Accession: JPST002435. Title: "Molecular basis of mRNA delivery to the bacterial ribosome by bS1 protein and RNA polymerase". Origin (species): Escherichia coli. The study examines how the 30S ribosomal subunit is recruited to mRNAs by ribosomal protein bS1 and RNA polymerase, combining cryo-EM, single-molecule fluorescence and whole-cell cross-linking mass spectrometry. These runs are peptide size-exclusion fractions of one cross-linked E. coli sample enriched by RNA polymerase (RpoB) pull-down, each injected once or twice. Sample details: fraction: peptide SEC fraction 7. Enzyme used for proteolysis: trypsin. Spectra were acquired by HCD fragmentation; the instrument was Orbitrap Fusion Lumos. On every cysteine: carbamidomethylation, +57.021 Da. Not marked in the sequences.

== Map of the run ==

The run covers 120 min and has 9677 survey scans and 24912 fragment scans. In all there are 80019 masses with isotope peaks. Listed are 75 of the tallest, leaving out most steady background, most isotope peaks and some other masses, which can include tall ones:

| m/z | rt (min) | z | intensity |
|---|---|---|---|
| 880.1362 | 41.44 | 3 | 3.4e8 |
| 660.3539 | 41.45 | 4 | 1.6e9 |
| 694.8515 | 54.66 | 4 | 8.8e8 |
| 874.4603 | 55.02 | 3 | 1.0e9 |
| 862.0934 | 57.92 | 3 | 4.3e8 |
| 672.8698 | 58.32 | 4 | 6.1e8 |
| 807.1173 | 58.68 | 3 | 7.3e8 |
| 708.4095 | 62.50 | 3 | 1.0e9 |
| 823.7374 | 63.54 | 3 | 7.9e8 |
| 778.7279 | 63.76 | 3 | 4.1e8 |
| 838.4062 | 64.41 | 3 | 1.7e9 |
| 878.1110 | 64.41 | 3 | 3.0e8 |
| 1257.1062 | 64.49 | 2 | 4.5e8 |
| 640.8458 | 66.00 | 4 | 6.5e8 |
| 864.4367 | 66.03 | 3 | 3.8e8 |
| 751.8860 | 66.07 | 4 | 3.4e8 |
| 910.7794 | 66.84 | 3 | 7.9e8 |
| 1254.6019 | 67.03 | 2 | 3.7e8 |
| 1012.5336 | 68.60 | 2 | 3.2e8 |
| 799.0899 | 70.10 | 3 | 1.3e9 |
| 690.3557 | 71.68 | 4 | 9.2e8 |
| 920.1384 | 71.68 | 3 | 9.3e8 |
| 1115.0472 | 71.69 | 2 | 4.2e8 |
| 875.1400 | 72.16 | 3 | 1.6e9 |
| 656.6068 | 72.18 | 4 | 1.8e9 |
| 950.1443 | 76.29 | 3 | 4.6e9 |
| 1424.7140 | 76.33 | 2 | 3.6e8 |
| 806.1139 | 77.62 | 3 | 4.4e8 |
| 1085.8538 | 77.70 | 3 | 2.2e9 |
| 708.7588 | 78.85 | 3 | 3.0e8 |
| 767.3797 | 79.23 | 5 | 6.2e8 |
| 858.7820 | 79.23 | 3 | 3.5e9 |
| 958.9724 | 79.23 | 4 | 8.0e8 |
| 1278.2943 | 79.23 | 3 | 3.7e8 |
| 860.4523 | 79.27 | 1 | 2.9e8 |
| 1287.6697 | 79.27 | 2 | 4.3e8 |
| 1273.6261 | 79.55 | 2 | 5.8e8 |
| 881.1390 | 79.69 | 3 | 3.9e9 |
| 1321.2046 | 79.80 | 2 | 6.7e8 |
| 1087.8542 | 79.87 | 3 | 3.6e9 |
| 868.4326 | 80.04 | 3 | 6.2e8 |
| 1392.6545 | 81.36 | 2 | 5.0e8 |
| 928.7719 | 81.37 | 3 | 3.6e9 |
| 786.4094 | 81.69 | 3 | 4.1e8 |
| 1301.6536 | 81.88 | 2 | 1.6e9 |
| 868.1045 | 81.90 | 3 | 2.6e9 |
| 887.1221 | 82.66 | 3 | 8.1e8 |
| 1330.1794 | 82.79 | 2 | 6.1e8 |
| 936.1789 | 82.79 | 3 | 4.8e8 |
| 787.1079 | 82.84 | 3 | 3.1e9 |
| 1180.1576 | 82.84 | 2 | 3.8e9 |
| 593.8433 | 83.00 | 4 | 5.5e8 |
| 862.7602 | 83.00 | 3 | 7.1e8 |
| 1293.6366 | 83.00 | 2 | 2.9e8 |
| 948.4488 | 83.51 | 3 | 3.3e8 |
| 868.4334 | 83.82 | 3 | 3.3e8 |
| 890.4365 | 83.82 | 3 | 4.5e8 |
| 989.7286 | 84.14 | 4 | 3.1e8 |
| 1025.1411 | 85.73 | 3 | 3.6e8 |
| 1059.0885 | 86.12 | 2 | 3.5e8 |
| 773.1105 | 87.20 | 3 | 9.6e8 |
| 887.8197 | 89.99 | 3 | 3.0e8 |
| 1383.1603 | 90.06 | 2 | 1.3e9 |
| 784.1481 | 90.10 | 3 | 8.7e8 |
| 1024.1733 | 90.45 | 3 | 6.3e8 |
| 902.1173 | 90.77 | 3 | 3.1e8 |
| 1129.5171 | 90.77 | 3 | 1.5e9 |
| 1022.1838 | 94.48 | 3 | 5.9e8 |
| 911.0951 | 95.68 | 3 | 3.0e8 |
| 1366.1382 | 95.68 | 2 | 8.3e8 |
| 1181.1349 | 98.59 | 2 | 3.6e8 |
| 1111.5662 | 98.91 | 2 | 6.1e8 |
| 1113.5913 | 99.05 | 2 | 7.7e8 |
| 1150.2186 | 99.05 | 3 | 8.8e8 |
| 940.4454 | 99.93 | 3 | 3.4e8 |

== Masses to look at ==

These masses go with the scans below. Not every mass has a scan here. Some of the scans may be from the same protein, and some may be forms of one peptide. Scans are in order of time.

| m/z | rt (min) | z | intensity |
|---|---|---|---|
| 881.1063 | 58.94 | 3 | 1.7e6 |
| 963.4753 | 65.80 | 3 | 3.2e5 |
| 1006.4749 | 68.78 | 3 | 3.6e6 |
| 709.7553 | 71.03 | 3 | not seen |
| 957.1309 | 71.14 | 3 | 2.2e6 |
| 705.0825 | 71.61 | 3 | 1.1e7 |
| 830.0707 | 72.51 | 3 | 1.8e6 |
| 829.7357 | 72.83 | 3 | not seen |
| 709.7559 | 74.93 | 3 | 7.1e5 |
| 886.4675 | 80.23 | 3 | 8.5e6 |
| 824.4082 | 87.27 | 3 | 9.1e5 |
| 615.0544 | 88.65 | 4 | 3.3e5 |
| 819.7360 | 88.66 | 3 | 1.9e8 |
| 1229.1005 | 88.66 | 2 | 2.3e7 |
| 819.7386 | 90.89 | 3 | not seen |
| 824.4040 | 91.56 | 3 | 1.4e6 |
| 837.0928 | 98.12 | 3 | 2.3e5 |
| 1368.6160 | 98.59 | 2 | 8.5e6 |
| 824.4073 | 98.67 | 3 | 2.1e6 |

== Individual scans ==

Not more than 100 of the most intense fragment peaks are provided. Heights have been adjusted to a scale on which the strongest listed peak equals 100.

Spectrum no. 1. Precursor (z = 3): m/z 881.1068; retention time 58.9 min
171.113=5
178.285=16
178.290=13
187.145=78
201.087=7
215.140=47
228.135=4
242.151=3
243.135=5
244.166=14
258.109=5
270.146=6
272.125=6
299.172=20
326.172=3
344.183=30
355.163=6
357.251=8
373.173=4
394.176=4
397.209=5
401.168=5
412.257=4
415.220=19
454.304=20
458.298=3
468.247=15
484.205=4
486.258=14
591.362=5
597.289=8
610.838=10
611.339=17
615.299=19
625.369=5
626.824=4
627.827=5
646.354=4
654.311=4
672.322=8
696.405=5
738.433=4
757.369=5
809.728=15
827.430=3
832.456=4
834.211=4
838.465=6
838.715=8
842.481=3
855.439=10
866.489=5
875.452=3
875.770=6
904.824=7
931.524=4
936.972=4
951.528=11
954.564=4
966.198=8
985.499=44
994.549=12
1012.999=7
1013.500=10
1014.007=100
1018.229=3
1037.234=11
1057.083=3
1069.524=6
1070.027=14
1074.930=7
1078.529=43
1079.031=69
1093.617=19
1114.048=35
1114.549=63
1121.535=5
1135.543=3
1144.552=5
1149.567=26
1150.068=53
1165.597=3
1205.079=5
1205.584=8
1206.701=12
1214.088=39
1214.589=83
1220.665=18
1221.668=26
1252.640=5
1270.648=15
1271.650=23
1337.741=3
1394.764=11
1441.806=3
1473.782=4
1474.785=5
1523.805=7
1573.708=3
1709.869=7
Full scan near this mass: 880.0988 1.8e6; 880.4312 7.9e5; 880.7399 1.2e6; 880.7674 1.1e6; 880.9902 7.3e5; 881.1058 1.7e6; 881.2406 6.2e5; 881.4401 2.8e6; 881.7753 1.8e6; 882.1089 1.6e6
Peak assignments: 187.145: a(2)+ | 201.087: internal EA | 215.140: b(2)+ | 228.135: internal VQ | 243.135: internal IE | 244.166: y(2)+ | 258.109: internal AEG | 272.125: internal EAA | 326.172: b(3)-H2O+ | 344.183: b(3)+ | 355.163: internal AEGP | 357.251: y(3)+ | 397.209: b(4)-H2O+ | 401.168: internal EAAE | 415.220: b(4)+ | 454.304: y(4)+ | 468.247: b(5)-H2O+ | 486.258: b(5)+ | 591.362: y(5)+ | 597.289: b(6)-H2O+ | 615.299: b(6)+ | 654.311: b(7)-H2O+ | 672.322: b(7)+ | 738.433: y(6)+ | 809.728: y(22)+++ | 855.439: y(15)++ | 866.489: y(7)+ | 936.972: y(16)++ | 985.499: y(17)++ | 994.549: y(8)+ | 1014.007: y(18)++ | 1069.524: y(19)-H2O++ | 1070.027: y(19)-H2O++ isotope | 1078.529: y(19)++ | 1079.031: y(19)++ isotope | 1093.617: y(9)+ | 1114.048: y(20)++ | 1114.549: y(20)++ isotope | 1149.567: y(21)++ | 1150.068: y(21)++ isotope | 1205.079: y(22)-H2O++ | 1205.584: y(22)-NH3++ | 1206.701: y(10)+ | 1214.088: y(22)++ | 1214.589: y(22)++ isotope | 1337.741: y(11)+ | 1394.764: y(12)+ | 1523.805: y(13)+ | 1709.869: y(15)+
ID: TIEAAEGPYGEEGMIVQQFHPLPK - 0.99
From: Putative acid--amine ligase YgiC (ygiC, P0ADT7)

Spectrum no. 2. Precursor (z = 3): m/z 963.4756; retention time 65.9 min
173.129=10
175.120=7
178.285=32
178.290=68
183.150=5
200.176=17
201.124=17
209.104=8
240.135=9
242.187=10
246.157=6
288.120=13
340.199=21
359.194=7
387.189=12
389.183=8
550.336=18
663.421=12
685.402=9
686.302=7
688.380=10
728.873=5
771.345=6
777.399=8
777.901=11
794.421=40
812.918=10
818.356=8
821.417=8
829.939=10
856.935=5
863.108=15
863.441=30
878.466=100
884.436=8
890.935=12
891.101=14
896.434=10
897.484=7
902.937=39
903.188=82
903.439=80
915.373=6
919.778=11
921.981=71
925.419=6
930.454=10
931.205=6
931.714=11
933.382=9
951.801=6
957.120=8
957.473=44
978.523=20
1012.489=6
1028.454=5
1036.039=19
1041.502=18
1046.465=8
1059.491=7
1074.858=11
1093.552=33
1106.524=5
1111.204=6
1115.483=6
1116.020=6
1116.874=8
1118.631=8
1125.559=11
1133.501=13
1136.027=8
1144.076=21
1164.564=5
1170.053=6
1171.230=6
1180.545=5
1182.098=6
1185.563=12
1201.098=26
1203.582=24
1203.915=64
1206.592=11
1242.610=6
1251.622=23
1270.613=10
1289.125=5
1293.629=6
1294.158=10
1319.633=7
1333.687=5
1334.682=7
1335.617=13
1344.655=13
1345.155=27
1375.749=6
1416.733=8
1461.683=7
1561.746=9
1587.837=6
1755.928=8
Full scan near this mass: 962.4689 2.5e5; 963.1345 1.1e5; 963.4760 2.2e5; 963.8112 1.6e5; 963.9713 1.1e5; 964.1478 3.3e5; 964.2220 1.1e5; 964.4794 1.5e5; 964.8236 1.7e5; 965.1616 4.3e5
Peak assignments: 173.129: a(2)+ | 201.124: b(2)+ | 209.104: internal HA | 240.135: b(3)-H2O+ | 288.120: internal TGE | 340.199: y(3)+ | 359.194: a(4)+ | 387.189: b(4)+ | 550.336: y(5)+ | 663.421: y(6)+ | 686.302: b(7)-NH3+ | 688.380: y(12)++ | 794.421: y(14)++ | 818.356: b(8)+ | 829.939: y(15)++ | 878.466: y(16)++ | 915.373: b(9)-H2O+ | 921.981: y(17)++ | 930.454: y(26)+++ | 933.382: b(9)+ | 957.473: parent-H2O+++ | 978.523: y(18)++ | 1028.454: b(10)-H2O+ | 1036.039: y(19)++ | 1046.465: b(10)+ | 1093.552: y(20)++ | 1115.483: b(11)-H2O+ | 1118.631: y(10)+ | 1133.501: b(11)+ | 1144.076: y(21)++ | 1170.053: b(22)++ | 1201.098: y(22)++ | 1242.610: y(23)-H2O++ | 1251.622: y(23)++ | 1344.655: y(25)++ | 1345.155: y(25)++ isotope | 1375.749: y(12)+ | 1587.837: y(14)+ | 1755.928: y(16)+
ID: VTGETNTDDLSPAPDAWSRPDIPLHAL - 0.99
From: Aconitate hydratase B (acnB, P36683)

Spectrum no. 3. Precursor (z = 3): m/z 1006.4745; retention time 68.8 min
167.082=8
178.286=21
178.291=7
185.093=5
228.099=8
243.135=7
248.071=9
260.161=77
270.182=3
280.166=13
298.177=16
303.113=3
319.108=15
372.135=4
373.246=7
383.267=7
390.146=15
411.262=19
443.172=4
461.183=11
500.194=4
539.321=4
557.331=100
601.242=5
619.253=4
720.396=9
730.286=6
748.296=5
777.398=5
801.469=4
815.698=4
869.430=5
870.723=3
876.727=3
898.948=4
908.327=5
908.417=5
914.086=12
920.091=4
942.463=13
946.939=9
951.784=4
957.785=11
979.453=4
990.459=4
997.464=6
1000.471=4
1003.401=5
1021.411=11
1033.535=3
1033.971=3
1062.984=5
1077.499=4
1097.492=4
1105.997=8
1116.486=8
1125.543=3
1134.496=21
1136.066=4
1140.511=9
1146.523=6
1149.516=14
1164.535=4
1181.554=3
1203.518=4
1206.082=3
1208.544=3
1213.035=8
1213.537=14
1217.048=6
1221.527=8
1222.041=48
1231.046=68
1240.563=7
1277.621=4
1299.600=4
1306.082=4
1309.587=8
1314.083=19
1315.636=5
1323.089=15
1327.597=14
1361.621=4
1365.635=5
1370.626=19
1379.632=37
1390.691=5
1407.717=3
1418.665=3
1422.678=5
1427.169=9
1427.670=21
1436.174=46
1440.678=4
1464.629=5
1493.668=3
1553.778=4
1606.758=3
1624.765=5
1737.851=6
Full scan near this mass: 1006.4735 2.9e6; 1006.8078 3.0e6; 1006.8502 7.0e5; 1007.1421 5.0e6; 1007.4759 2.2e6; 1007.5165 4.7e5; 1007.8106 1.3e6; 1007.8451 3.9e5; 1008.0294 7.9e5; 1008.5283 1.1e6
Peak assignments: none made
ID: unknown

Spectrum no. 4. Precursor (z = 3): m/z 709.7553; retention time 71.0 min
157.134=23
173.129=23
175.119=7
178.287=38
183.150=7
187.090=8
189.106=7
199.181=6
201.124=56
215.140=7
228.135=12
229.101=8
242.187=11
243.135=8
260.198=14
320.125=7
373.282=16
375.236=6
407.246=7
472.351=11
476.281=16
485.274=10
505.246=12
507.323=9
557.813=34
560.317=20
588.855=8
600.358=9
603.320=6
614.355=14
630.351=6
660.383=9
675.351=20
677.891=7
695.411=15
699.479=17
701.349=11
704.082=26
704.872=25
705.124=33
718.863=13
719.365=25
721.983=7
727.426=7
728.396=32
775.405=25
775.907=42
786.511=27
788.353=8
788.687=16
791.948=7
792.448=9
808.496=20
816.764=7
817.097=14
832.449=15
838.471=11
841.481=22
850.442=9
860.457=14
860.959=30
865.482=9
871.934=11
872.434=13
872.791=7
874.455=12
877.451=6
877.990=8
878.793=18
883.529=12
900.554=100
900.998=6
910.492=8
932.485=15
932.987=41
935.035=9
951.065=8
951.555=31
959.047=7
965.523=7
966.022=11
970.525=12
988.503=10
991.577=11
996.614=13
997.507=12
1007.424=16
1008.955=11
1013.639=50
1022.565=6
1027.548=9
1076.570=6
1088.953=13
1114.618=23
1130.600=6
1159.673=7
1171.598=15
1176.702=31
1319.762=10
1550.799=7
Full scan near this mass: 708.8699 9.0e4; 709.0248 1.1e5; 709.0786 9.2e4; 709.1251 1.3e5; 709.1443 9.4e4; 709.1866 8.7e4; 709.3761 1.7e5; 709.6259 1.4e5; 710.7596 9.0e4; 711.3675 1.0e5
Peak assignments: 228.135: b(2)+ | 242.187: y(2)-H2O+ | 260.198: y(2)+ | 373.282: y(3)+ | 472.351: y(4)+ | 476.281: b(8)++ | 485.274: b(4)+ | 507.323: y(9)++ | 557.813: b(9)++ | 588.855: y(10)++ | 614.355: b(10)++ | 630.351: internal PIIE(me)Y | 660.383: y(11)++ | 695.411: b(6)+ | 699.479: y(6)+ | 704.082: parent-NH3+++ | 786.511: y(7)+ | 808.496: b(7)+ | 877.990: b(15)++ | 883.529: y(8)-NH3+ | 900.554: y(8)+ | 951.555: b(8)+ | 996.614: y(9)-NH3+ | 1013.639: y(9)+ | 1114.618: b(9)+ | 1159.673: y(10)-NH3+ | 1176.702: y(10)+ | 1319.762: y(11)+
ID: LNKEPIIE(me)YLNSNIVLLK - 0.90
From: Aconitate hydratase B (acnB, P36683)

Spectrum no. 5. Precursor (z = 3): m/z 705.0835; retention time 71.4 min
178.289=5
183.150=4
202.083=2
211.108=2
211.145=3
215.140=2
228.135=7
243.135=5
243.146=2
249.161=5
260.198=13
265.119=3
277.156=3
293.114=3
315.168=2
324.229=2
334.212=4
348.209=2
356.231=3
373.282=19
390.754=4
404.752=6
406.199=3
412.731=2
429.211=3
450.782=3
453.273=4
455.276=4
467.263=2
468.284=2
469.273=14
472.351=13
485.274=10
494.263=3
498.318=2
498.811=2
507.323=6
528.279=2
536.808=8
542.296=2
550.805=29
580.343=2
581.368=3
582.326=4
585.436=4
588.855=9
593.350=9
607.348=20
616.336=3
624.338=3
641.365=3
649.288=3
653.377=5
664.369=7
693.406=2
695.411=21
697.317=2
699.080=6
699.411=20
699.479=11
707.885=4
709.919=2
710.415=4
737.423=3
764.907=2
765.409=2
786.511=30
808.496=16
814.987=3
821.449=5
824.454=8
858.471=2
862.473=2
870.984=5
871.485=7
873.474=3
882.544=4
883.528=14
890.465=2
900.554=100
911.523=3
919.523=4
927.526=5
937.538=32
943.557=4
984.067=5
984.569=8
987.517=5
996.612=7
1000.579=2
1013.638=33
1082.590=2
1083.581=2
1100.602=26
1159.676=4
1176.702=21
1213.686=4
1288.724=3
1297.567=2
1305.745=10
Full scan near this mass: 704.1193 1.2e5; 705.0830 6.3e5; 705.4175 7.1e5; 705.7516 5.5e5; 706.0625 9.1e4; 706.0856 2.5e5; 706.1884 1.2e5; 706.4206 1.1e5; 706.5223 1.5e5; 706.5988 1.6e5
Compared with scan 4, the neutral mass is about 14.02 Da lighter. Recurring here: scan 4's y(4)+, y(6)+, y(7)+, y(8)+, y(9)+, y(9)++, y(10)+ and y(10)++. Shifted by that mass, divided by the ion's charge: that scan's b(8)+ to 937.538, b(8)++ to 469.273, b(9)+ to 1100.602, b(9)++ to 550.805, b(10)++ to 607.348.
Peak assignments: 183.150: internal PI-CO | 202.083: internal NS | 211.108: b(2)-NH3+ | 211.145: internal PI | 215.140: internal IE-CO | 228.135: b(2)+ | 243.135: internal IE | 243.146: internal NK | 249.161: internal YL-CO | 260.198: y(2)+ | 265.119: internal EY-CO | 277.156: internal YL | 293.114: internal EY | 315.168: internal LNS | 324.229: internal PII | 348.209: b(6)++ | 356.231: b(3)+ | 373.282: y(3)+ | 404.752: b(7)++ | 406.199: internal IEY | 429.211: internal LNSN | 450.782: y(8)++ | 453.273: internal EPII | 467.263: b(4)-H2O+ | 468.284: internal KEPI | 469.273: b(8)++ | 472.351: y(4)+ | 485.274: b(4)+ | 498.318: y(9)-H2O++ | 498.811: y(9)-NH3++ | 507.323: y(9)++ | 542.296: b(9)-NH3++ | 550.805: b(9)++ | 580.343: y(10)-NH3++ | 582.326: b(5)+ | 585.436: y(5)+ | 588.855: y(10)++ | 607.348: b(10)++ | 616.336: internal PIIEY | 653.377: y(11)++ | 664.369: b(11)++ | 695.411: b(6)+ | 699.080: parent-H2O+++ | 699.411: parent-NH3+++ | 699.479: y(6)+ | 707.885: b(12)++ | 709.919: y(12)++ | 764.907: b(13)++ | 765.409: b(13)++ isotope | 786.511: y(7)+ | 808.496: b(7)+ | 814.987: y(14)++ | 821.449: b(14)++ | 862.473: b(15)-NH3++ | 870.984: b(15)++ | 871.485: b(15)++ isotope | 882.544: y(8)-H2O+ | 883.528: y(8)-NH3+ | 900.554: y(8)+ | 919.523: b(8)-H2O+ | 927.526: b(16)++ | 937.538: b(8)+ | 943.557: y(16)++ | 984.067: b(17)++ | 984.569: b(17)++ isotope | 996.612: y(9)-NH3+ | 1000.579: y(17)++ | 1013.638: y(9)+ | 1082.590: b(9)-H2O+ | 1083.581: b(9)-NH3+ | 1100.602: b(9)+ | 1159.676: y(10)-NH3+ | 1176.702: y(10)+ | 1213.686: b(10)+ | 1288.724: y(11)-NH3+ | 1305.745: y(11)+
ID: LNKEPIIEYLNSNIVLLK - 0.99
From: Aconitate hydratase B (acnB, P36683)

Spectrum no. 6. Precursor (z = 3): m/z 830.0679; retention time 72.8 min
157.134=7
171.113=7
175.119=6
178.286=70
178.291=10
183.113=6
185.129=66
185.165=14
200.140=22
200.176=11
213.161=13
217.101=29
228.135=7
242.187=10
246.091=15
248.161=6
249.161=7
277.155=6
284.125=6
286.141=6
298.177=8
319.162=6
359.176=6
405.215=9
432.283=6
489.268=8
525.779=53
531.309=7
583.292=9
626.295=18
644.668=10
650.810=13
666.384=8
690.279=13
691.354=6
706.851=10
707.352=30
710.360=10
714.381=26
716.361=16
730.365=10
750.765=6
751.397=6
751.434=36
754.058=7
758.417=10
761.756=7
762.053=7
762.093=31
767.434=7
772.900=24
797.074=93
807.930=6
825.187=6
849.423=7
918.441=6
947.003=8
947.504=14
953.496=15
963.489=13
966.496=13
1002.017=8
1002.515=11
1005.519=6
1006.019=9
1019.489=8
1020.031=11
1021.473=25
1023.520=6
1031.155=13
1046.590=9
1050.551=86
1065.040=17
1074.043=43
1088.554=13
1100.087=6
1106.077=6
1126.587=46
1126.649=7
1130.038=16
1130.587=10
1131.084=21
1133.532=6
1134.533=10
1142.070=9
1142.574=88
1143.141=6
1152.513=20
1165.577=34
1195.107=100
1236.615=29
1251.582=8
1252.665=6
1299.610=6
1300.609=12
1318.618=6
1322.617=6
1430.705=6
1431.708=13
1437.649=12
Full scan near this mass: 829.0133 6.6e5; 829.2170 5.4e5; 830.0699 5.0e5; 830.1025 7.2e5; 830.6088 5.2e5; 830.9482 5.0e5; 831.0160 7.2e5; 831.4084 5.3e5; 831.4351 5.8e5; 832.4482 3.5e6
Peak assignments: 185.165: a(2)+ | 213.161: b(2)+ | 248.161: y(2)+ | 284.125: internal ADP | 286.141: internal VAD | 298.177: y(5)++ | 432.283: y(4)+ | 525.779: y(10)++ | 583.292: y(11)++ | 666.384: y(6)+ | 730.365: b(7)-H2O+ | 767.434: y(7)+ | 849.423: b(8)+ | 953.496: y(9)+ | 1021.473: b(10)+ | 1050.551: y(10)+ | 1152.513: b(11)+ | 1165.577: y(11)+ | 1236.615: y(12)+ | 1251.582: b(12)+ | 1322.617: b(13)+ | 1437.649: b(14)+
ID: IVMMSSVTGDMVADPGETAYALTK picked at isotope +1 - 0.99
From: Oxidoreductase UcpA (ucpA, Q8XBJ4)

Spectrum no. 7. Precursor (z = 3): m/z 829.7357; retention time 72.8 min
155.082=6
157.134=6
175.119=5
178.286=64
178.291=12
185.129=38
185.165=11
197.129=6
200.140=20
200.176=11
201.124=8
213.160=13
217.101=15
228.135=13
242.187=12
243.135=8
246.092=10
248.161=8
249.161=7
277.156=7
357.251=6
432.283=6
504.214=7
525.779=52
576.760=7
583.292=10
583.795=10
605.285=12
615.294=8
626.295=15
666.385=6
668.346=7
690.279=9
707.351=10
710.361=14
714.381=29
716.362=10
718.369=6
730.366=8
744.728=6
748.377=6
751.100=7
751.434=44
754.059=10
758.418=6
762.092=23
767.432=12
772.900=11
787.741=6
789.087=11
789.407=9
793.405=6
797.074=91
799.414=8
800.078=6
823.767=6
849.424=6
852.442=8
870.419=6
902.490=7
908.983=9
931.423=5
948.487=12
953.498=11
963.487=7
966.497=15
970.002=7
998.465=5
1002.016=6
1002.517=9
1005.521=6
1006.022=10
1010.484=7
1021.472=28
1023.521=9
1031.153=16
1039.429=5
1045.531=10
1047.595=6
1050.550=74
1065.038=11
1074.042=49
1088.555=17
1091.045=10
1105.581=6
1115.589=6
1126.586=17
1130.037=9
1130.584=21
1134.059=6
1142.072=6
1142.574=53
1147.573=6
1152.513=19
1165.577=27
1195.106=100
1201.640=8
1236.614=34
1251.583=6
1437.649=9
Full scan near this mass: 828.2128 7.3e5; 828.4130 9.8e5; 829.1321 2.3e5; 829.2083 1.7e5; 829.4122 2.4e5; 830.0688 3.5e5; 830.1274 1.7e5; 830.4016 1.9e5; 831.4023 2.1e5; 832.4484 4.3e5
Peak assignments: 185.165: a(2)+ | 213.160: b(2)+ | 248.161: y(2)+ | 432.283: y(4)+ | 525.779: y(10)++ | 583.292: y(11)++ | 583.795: y(11)++ isotope | 666.385: y(6)+ | 668.346: y(13)++ | 730.366: b(7)-H2O+ | 748.377: b(7)+ | 767.432: y(7)+ | 849.424: b(8)+ | 870.419: y(17)++ | 953.498: y(9)+ | 998.465: y(20)-NH3++ | 1021.472: b(10)+ | 1050.550: y(10)+ | 1147.573: y(11)-H2O+ | 1152.513: b(11)+ | 1165.577: y(11)+ | 1236.614: y(12)+ | 1251.583: b(12)+ | 1437.649: b(14)+
ID: IVMMSSVTGDMVADPGETAYALTK - 0.99
From: Oxidoreductase UcpA (ucpA, Q8XBJ4)

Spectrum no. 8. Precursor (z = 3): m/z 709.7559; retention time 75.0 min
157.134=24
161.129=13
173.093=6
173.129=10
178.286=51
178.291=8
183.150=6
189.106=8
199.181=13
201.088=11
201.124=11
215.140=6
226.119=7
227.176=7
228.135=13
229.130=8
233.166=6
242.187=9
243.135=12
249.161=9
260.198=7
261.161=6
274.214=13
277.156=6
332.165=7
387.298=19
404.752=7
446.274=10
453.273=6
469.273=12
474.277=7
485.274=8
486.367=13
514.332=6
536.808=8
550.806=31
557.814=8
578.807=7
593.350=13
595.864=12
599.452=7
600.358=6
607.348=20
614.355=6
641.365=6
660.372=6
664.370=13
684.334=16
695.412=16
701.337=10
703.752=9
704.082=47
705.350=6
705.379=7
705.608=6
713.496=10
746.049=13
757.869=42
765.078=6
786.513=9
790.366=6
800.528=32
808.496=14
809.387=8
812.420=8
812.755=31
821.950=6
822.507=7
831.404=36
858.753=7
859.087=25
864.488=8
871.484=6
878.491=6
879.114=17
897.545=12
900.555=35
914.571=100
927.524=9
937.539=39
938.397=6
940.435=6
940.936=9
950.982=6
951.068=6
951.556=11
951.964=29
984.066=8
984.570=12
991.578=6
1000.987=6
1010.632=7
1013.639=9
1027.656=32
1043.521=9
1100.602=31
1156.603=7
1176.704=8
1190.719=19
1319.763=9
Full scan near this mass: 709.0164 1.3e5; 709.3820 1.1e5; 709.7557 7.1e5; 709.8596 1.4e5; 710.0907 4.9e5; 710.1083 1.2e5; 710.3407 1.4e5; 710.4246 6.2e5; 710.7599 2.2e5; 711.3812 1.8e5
Peak assignments: none made
ID: unidentified

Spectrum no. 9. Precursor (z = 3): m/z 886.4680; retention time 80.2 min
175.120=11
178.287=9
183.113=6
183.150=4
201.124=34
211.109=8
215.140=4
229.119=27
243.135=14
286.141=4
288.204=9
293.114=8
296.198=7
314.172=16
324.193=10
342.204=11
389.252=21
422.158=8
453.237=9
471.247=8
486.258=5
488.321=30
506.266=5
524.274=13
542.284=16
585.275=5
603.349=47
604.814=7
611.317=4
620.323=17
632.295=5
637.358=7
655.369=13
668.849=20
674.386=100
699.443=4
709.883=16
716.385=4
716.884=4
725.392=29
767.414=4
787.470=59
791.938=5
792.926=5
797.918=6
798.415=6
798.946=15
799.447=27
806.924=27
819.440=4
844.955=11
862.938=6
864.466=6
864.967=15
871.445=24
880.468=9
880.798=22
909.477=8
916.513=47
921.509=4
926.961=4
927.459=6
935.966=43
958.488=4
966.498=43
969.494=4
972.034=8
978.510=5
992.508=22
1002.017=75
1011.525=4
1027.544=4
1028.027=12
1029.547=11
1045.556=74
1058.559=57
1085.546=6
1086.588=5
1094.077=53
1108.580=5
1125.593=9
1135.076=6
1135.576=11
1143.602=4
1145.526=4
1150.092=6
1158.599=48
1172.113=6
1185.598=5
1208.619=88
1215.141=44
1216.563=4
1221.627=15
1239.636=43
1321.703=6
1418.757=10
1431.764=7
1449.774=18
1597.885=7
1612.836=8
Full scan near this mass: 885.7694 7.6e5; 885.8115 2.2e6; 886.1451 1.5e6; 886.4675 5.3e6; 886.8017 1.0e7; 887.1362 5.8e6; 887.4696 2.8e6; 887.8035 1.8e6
Peak assignments: 175.120: y(1)+ | 201.124: a(2)+ | 211.109: b(2)-H2O+ | 215.140: internal TI | 229.119: b(2)+ | 243.135: internal LE | 286.141: internal ADV | 288.204: y(2)+ | 293.114: internal YE | 314.172: internal LEA | 324.193: b(3)-H2O+ | 342.204: b(3)+ | 389.252: y(3)+ | 422.158: internal YEE | 453.237: b(4)-H2O+ | 471.247: b(4)+ | 488.321: y(4)+ | 524.274: b(5)-H2O+ | 542.284: b(5)+ | 603.349: y(5)+ | 604.814: y(10)++ | 611.317: b(11)-H2O++ | 620.323: b(11)++ | 632.295: internal PLYEE | 637.358: b(6)-H2O+ | 655.369: b(6)+ | 668.849: b(12)++ | 674.386: y(6)+ | 709.883: y(12)++ | 716.385: b(13)-H2O++ | 716.884: b(13)-NH3++ | 725.392: b(13)++ | 787.470: y(7)+ | 797.918: b(14)-H2O++ | 798.415: b(14)-NH3++ | 806.924: b(14)++ | 844.955: y(14)++ | 862.938: b(15)-NH3++ | 871.445: b(15)++ | 880.468: parent-H2O+++ | 880.798: parent-NH3+++ | 909.477: y(15)++ | 916.513: y(8)+ | 926.961: b(16)-H2O++ | 927.459: b(16)-NH3++ | 935.966: b(16)++ | 966.498: y(16)++ | 969.494: b(9)+ | 992.508: b(17)++ | 1002.017: y(17)++ | 1027.544: y(9)-H2O+ | 1028.027: b(18)++ | 1045.556: y(9)+ | 1058.559: y(18)++ | 1085.546: b(19)++ | 1094.077: y(19)++ | 1125.593: b(10)+ | 1135.076: b(20)++ | 1135.576: b(20)++ isotope | 1150.092: y(20)-NH3++ | 1158.599: y(20)++ | 1185.598: b(21)++ | 1208.619: y(10)+ | 1215.141: y(21)++ | 1221.627: b(11)-H2O+ | 1239.636: b(11)+ | 1321.703: y(11)+ | 1418.757: y(12)+ | 1431.764: b(13)-H2O+ | 1449.774: b(13)+ | 1612.836: b(14)+
ID: EVLEALANERNPLYEEIADVTIR - 0.99
From: Shikimate kinase 1 (aroK, P0A6D9)

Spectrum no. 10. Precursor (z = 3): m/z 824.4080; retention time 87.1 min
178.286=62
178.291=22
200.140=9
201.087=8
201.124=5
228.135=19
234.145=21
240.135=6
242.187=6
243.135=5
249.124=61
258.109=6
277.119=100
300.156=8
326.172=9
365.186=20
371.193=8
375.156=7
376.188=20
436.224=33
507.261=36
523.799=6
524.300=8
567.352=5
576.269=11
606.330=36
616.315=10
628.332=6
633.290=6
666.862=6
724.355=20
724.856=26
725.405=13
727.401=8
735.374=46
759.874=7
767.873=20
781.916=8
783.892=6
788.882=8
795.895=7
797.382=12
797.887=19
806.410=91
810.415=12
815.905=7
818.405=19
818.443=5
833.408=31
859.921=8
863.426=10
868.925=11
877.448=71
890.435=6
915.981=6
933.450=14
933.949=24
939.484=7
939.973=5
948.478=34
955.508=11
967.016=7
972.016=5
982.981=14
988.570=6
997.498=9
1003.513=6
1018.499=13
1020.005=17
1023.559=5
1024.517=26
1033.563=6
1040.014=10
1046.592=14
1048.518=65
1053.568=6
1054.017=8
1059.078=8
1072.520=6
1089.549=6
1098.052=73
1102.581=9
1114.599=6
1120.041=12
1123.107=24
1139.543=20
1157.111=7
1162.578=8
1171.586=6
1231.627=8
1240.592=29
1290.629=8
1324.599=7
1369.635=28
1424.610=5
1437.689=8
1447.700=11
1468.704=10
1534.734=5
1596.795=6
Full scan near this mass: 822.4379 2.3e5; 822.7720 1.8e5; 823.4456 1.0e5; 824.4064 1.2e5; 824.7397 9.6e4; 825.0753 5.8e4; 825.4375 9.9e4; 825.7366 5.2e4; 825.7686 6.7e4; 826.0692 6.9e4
Peak assignments: 201.087: internal GE(me) | 234.145: y(2)+ | 243.135: internal IE | 249.124: a(2)+ | 258.109: internal GE(me)G | 277.119: b(2)+ | 300.156: internal VGE(me) | 365.186: y(3)+ | 371.193: internal GE(me)GI | 376.188: b(3)+ | 436.224: y(4)+ | 507.261: y(5)+ | 576.269: b(5)+ | 606.330: y(6)+ | 616.315: b(11)++ | 633.290: b(6)+ | 724.355: b(13)++ | 724.856: b(13)++ isotope | 735.374: y(7)+ | 788.882: b(14)-H2O++ | 797.887: b(14)++ | 806.410: y(8)+ | 818.405: parent-H2O+++ | 833.408: b(15)++ | 859.921: b(16)-H2O++ | 863.426: y(16)++ | 868.925: b(16)++ | 877.448: y(9)+ | 933.450: b(17)++ | 933.949: b(17)++ isotope | 948.478: y(18)++ | 982.981: b(18)++ | 1003.513: b(9)+ | 1018.499: b(19)++ | 1020.005: y(19)++ | 1024.517: y(10)+ | 1040.014: y(20)-NH3++ | 1048.518: y(20)++ | 1054.017: b(20)++ | 1089.549: y(21)-NH3++ | 1098.052: y(21)++ | 1102.581: b(10)+ | 1139.543: y(11)+ | 1162.578: y(22)++ | 1231.627: b(11)+ | 1240.592: y(12)+ | 1369.635: y(13)+ | 1447.700: b(13)+ | 1468.704: y(14)+ | 1596.795: y(15)+
ID: FEVGE(me)GIEKVETDFAAEVAAMSK - 0.90
From: Elongation factor Ts (tsf, P0A6P3)

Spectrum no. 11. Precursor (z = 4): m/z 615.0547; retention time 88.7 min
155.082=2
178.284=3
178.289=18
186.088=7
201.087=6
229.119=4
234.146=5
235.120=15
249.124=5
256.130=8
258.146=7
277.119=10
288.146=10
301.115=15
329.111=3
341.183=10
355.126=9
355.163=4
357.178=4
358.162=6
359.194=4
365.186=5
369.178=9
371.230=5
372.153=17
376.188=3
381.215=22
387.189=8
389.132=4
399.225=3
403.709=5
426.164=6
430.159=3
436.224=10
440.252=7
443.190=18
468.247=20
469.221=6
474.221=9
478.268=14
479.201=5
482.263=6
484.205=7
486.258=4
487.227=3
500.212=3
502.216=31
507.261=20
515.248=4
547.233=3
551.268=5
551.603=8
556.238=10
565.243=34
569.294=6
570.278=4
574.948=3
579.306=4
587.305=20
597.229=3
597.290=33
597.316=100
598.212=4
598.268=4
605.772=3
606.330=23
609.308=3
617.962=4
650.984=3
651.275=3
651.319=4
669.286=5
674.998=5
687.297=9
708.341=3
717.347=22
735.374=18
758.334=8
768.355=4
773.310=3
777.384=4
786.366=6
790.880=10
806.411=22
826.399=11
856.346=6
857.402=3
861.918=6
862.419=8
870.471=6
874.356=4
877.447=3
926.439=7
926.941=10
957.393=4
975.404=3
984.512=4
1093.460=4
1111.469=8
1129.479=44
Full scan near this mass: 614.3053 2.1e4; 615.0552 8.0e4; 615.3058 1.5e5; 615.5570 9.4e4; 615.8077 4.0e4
Against scan 10, this peptide measures about 14.01 Da lighter. Shared peaks include that scan's y(2)+, y(3)+, y(4)+, y(5)+, y(6)+, y(7)+, y(8)+ and y(9)+. Shifted by that mass, divided by the ion's charge: scan 10's b(11)++ to 609.308, b(13)++ to 717.347, b(14)++ to 790.880, b(15)++ to 826.399, b(16)++ to 861.918.
Peak assignments: 234.146: y(2)+ | 249.124: a(2)+ | 277.119: b(2)+ | 357.178: internal GEGI | 365.186: y(3)+ | 371.230: internal IEK | 376.188: b(3)+ | 403.709: y(8)++ | 436.224: y(4)+ | 486.258: internal EKVE | 507.261: y(5)+ | 570.278: y(11)++ | 606.330: y(6)+ | 609.308: b(11)++ | 651.319: b(12)-NH3++ | 708.341: b(13)-H2O++ | 717.347: b(13)++ | 735.374: y(7)+ | 790.880: b(14)++ | 806.411: y(8)+ | 826.399: b(15)++ | 861.918: b(16)++ | 862.419: b(16)++ isotope | 877.447: y(9)+ | 926.439: b(17)++ | 926.941: b(17)++ isotope
ID: FEVGEGIEKVETDFAAEVAAMSK - 0.99
From: Elongation factor Ts (tsf, P0A6P3)

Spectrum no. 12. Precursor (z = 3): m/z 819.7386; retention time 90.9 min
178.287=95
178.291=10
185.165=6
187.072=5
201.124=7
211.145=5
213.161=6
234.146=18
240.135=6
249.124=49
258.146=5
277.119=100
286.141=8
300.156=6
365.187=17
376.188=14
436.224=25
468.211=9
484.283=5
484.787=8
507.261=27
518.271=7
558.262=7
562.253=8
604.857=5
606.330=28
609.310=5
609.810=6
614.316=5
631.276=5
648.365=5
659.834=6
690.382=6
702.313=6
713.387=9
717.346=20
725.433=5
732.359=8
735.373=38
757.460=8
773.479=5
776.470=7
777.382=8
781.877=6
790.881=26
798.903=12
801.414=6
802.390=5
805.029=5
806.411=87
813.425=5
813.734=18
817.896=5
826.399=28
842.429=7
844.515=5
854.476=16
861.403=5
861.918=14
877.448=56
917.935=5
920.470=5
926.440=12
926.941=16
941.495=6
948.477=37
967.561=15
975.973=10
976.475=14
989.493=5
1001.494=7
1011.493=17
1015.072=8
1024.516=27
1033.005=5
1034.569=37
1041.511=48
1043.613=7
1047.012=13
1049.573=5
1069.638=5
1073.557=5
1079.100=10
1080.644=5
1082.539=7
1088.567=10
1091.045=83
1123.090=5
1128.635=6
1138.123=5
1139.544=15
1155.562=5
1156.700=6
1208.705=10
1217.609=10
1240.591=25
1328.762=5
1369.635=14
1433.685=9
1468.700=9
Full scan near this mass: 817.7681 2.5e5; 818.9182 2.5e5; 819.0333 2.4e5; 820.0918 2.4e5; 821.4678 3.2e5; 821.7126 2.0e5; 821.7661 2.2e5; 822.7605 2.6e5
Same neutral mass as scan 11, in a different charge state, but 2 min later. The peaks in common include that scan's y(2)+, y(3)+, y(4)+, y(5)+, y(6)+, y(7)+, y(8)+ and y(9)+.
Peak assignments: 187.072: internal GE | 234.146: y(2)+ | 240.135: internal EK-H2O | 249.124: a(2)+ | 258.146: internal EK | 277.119: b(2)+ | 286.141: internal EVG | 300.156: internal EGI | 365.187: y(3)+ | 376.188: b(3)+ | 436.224: y(4)+ | 507.261: y(5)+ | 562.253: b(5)+ | 606.330: y(6)+ | 609.310: b(11)++ | 609.810: b(11)++ isotope | 659.834: b(12)++ | 717.346: b(13)++ | 732.359: b(7)+ | 735.373: y(7)+ | 781.877: b(14)-H2O++ | 790.881: b(14)++ | 798.903: y(15)++ | 806.411: y(8)+ | 813.734: parent-H2O+++ | 826.399: b(15)++ | 861.403: b(8)+ | 861.918: b(16)++ | 877.448: y(9)+ | 917.935: b(17)-NH3++ | 926.440: b(17)++ | 926.941: b(17)++ isotope | 948.477: y(18)++ | 975.973: b(18)++ | 976.475: b(18)++ isotope | 989.493: b(9)+ | 1011.493: b(19)++ | 1024.516: y(10)+ | 1033.005: y(20)-NH3++ | 1041.511: y(20)++ | 1047.012: b(20)++ | 1082.539: y(21)-NH3++ | 1088.567: b(10)+ | 1091.045: y(21)++ | 1139.544: y(11)+ | 1155.562: y(22)++ | 1217.609: b(11)+ | 1240.591: y(12)+ | 1369.635: y(13)+ | 1433.685: b(13)+ | 1468.700: y(14)+
ID: FEVGEGIEKVETDFAAEVAAMSK - 0.99
From: Elongation factor Ts (tsf, P0A6P3)

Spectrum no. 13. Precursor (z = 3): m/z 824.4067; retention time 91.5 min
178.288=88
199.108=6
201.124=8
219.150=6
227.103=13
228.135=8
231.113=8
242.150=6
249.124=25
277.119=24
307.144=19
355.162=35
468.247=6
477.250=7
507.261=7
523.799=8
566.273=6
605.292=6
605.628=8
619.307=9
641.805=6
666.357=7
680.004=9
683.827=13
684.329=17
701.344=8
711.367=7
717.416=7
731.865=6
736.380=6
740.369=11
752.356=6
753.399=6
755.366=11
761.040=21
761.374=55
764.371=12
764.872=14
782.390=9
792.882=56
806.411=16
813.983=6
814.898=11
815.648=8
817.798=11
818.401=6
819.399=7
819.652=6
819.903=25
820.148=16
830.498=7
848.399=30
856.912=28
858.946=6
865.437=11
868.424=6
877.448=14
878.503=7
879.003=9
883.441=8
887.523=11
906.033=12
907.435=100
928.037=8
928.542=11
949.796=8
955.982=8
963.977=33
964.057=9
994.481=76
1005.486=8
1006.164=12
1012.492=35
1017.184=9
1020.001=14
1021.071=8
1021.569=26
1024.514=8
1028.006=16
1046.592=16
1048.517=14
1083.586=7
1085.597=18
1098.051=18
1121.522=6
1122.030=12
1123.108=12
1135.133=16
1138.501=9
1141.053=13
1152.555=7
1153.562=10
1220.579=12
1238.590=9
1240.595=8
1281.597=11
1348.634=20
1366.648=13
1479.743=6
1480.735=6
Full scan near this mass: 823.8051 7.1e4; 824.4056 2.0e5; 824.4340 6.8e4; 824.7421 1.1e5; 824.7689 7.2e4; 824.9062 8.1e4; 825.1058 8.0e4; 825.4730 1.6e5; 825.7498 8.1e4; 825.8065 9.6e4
Peak assignments: none made
ID: unknown

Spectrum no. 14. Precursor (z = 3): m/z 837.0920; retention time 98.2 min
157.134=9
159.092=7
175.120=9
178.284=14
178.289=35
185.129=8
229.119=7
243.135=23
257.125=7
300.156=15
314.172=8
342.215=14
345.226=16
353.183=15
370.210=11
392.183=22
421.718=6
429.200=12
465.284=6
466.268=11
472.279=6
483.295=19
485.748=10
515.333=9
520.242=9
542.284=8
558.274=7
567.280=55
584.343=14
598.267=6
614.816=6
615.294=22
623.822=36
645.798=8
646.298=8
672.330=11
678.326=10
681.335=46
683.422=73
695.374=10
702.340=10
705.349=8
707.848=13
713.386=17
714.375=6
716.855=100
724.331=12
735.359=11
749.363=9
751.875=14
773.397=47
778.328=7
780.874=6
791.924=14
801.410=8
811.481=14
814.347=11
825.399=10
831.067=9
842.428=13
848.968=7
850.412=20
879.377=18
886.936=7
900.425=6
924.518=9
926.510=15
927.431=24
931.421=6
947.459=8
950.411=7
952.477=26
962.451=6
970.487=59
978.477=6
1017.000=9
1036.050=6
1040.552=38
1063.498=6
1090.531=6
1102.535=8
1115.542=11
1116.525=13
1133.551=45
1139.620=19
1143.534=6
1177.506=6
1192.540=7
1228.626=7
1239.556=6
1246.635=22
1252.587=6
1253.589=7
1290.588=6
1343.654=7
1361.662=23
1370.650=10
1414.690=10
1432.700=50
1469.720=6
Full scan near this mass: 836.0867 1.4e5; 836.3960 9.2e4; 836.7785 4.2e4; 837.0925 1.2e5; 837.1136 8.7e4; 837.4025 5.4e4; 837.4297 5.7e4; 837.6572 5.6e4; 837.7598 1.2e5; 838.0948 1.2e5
Peak assignments: 159.092: W immonium | 175.120: y(1)+ | 342.215: y(7)++ | 345.226: y(3)+ | 515.333: y(5)+ | 683.422: y(7)+ | 791.924: y(15)++ | 811.481: y(8)+ | 814.347: b(7)+ | 926.510: y(9)+ | 927.431: b(8)+ | 1040.552: y(10)+ | 1139.620: y(11)+ | 1239.556: b(11)-H2O+ | 1370.650: b(12)+ | 1469.720: b(13)+
ID: FGDSYMLIGSWLVNDQPAGIGIR - 0.90
From: Putative acid--amine ligase YgiC (ygiC, P0ADT7)
Another precursor seems to contribute: NLCNIPCSALLSSDITASVNCAK (3+), giving 615.294: b(5)+ | 678.326: y(6)+ | 749.363: y(7)+ | 850.412: y(8)+ | 1143.534: b(10)+ | 1252.587: y(12)+ | 1343.654: b(12)+

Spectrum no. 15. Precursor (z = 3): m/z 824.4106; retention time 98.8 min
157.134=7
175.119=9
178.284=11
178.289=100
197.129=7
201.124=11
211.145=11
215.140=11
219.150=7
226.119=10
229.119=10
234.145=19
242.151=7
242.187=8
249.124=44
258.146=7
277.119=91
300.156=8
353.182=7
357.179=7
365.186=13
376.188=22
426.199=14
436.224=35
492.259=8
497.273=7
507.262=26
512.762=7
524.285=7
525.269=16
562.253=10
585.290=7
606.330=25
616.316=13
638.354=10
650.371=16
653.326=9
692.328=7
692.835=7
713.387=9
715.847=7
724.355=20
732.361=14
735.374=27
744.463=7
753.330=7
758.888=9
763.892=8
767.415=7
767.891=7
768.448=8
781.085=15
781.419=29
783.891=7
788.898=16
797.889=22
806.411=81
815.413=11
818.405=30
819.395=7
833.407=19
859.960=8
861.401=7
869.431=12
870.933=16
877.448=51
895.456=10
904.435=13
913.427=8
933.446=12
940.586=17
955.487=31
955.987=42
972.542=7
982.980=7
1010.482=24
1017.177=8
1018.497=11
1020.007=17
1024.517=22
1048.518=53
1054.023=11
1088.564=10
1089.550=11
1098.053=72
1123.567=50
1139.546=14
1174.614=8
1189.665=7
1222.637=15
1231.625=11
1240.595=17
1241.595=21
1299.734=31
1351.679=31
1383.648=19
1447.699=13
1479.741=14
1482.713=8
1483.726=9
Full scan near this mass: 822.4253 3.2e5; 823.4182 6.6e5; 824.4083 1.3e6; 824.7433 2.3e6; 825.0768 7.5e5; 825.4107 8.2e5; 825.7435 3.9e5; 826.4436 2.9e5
Same precursor as scan 10, but 12 min later. A modification may sit on another residue here, which would move the fragments between the two sites. The peaks in common include scan 10's y(8)+, y(9)+, y(10)+, y(11)+, y(12)+, y(19)++, y(20)++ and y(21)++.
Peak assignments: 201.124: internal EV-CO | 229.119: internal EV | 234.145: y(2)+ | 242.151: internal VAA | 249.124: a(2)+ | 258.146: internal EK | 277.119: b(2)+ | 300.156: internal EGI | 357.179: internal GEGI | 365.186: y(3)+ | 376.188: b(3)+ | 436.224: y(4)+ | 507.262: y(5)+ | 512.762: y(10)++ | 562.253: b(5)+ | 606.330: y(6)+ | 616.316: b(11)++ | 692.328: y(13)++ | 692.835: y(13)++ isotope | 715.847: b(13)-NH3++ | 724.355: b(13)++ | 732.361: b(7)+ | 735.374: y(7)+ | 797.889: b(14)++ | 806.411: y(8)+ | 818.405: parent-H2O+++ | 833.407: b(15)++ | 861.401: b(8)+ | 877.448: y(9)+ | 933.446: b(17)++ | 955.487: y(18)++ | 955.987: y(18)++ isotope | 982.980: b(18)++ | 1018.497: b(19)++ | 1020.007: y(19)++ | 1024.517: y(10)+ | 1048.518: y(20)++ | 1054.023: b(20)++ | 1088.564: b(10)+ | 1098.053: y(21)++ | 1139.546: y(11)+ | 1231.625: b(11)+ | 1240.595: y(12)+ | 1241.595: y(12)+ isotope | 1383.648: y(13)+ | 1447.699: b(13)+ | 1482.713: y(14)+ | 1483.726: y(14)+ isotope
ID: FEVGEGIEKVE(me)TDFAAEVAAMSK - 0.90
From: Elongation factor Ts (tsf, P0A6P3)

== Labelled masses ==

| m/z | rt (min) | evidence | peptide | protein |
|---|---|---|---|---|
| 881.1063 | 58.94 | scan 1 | TIEAAEGPYGEEGMIVQQFHPLPK | ygiC |
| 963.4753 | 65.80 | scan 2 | VTGETNTDDLSPAPDAWSRPDIPLHAL | acnB |
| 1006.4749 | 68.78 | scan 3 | unassigned | - |
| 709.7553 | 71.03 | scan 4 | LNKEPIIE(me)YLNSNIVLLK | acnB |
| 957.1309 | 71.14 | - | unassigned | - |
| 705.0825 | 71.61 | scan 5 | LNKEPIIEYLNSNIVLLK | acnB |
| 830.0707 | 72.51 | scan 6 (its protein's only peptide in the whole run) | IVMMSSVTGDMVADPGETAYALTK picked at isotope +1 | ucpA (rests on one peptide) |
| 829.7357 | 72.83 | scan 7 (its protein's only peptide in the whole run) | IVMMSSVTGDMVADPGETAYALTK | ucpA (rests on one peptide) |
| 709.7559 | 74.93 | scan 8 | unassigned | - |
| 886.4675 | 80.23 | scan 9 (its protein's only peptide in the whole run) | EVLEALANERNPLYEEIADVTIR | aroK (rests on one peptide) |
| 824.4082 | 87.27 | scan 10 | FEVGE(me)GIEKVETDFAAEVAAMSK | tsf |
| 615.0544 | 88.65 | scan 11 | FEVGEGIEKVETDFAAEVAAMSK | tsf |
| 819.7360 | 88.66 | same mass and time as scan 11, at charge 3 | FEVGEGIEKVETDFAAEVAAMSK | tsf |
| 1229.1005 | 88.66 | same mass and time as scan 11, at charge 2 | FEVGEGIEKVETDFAAEVAAMSK | tsf |
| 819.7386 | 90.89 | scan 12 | FEVGEGIEKVETDFAAEVAAMSK | tsf |
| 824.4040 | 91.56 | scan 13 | unassigned | - |
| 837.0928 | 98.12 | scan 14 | FGDSYMLIGSWLVNDQPAGIGIR | ygiC |
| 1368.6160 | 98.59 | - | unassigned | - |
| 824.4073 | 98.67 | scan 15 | FEVGEGIEKVE(me)TDFAAEVAAMSK | tsf |

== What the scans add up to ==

- Scans 1 and 14: 2 peptides of Putative acid--amine ligase YgiC (ygiC, P0ADT7). These scans cover residues 320-366 of its 386 residues.
- Scans 2, 4 and 5: 2 peptides of Aconitate hydratase B (acnB, P36683). These scans cover residues 173-199 and 611-628 of its 865 residues.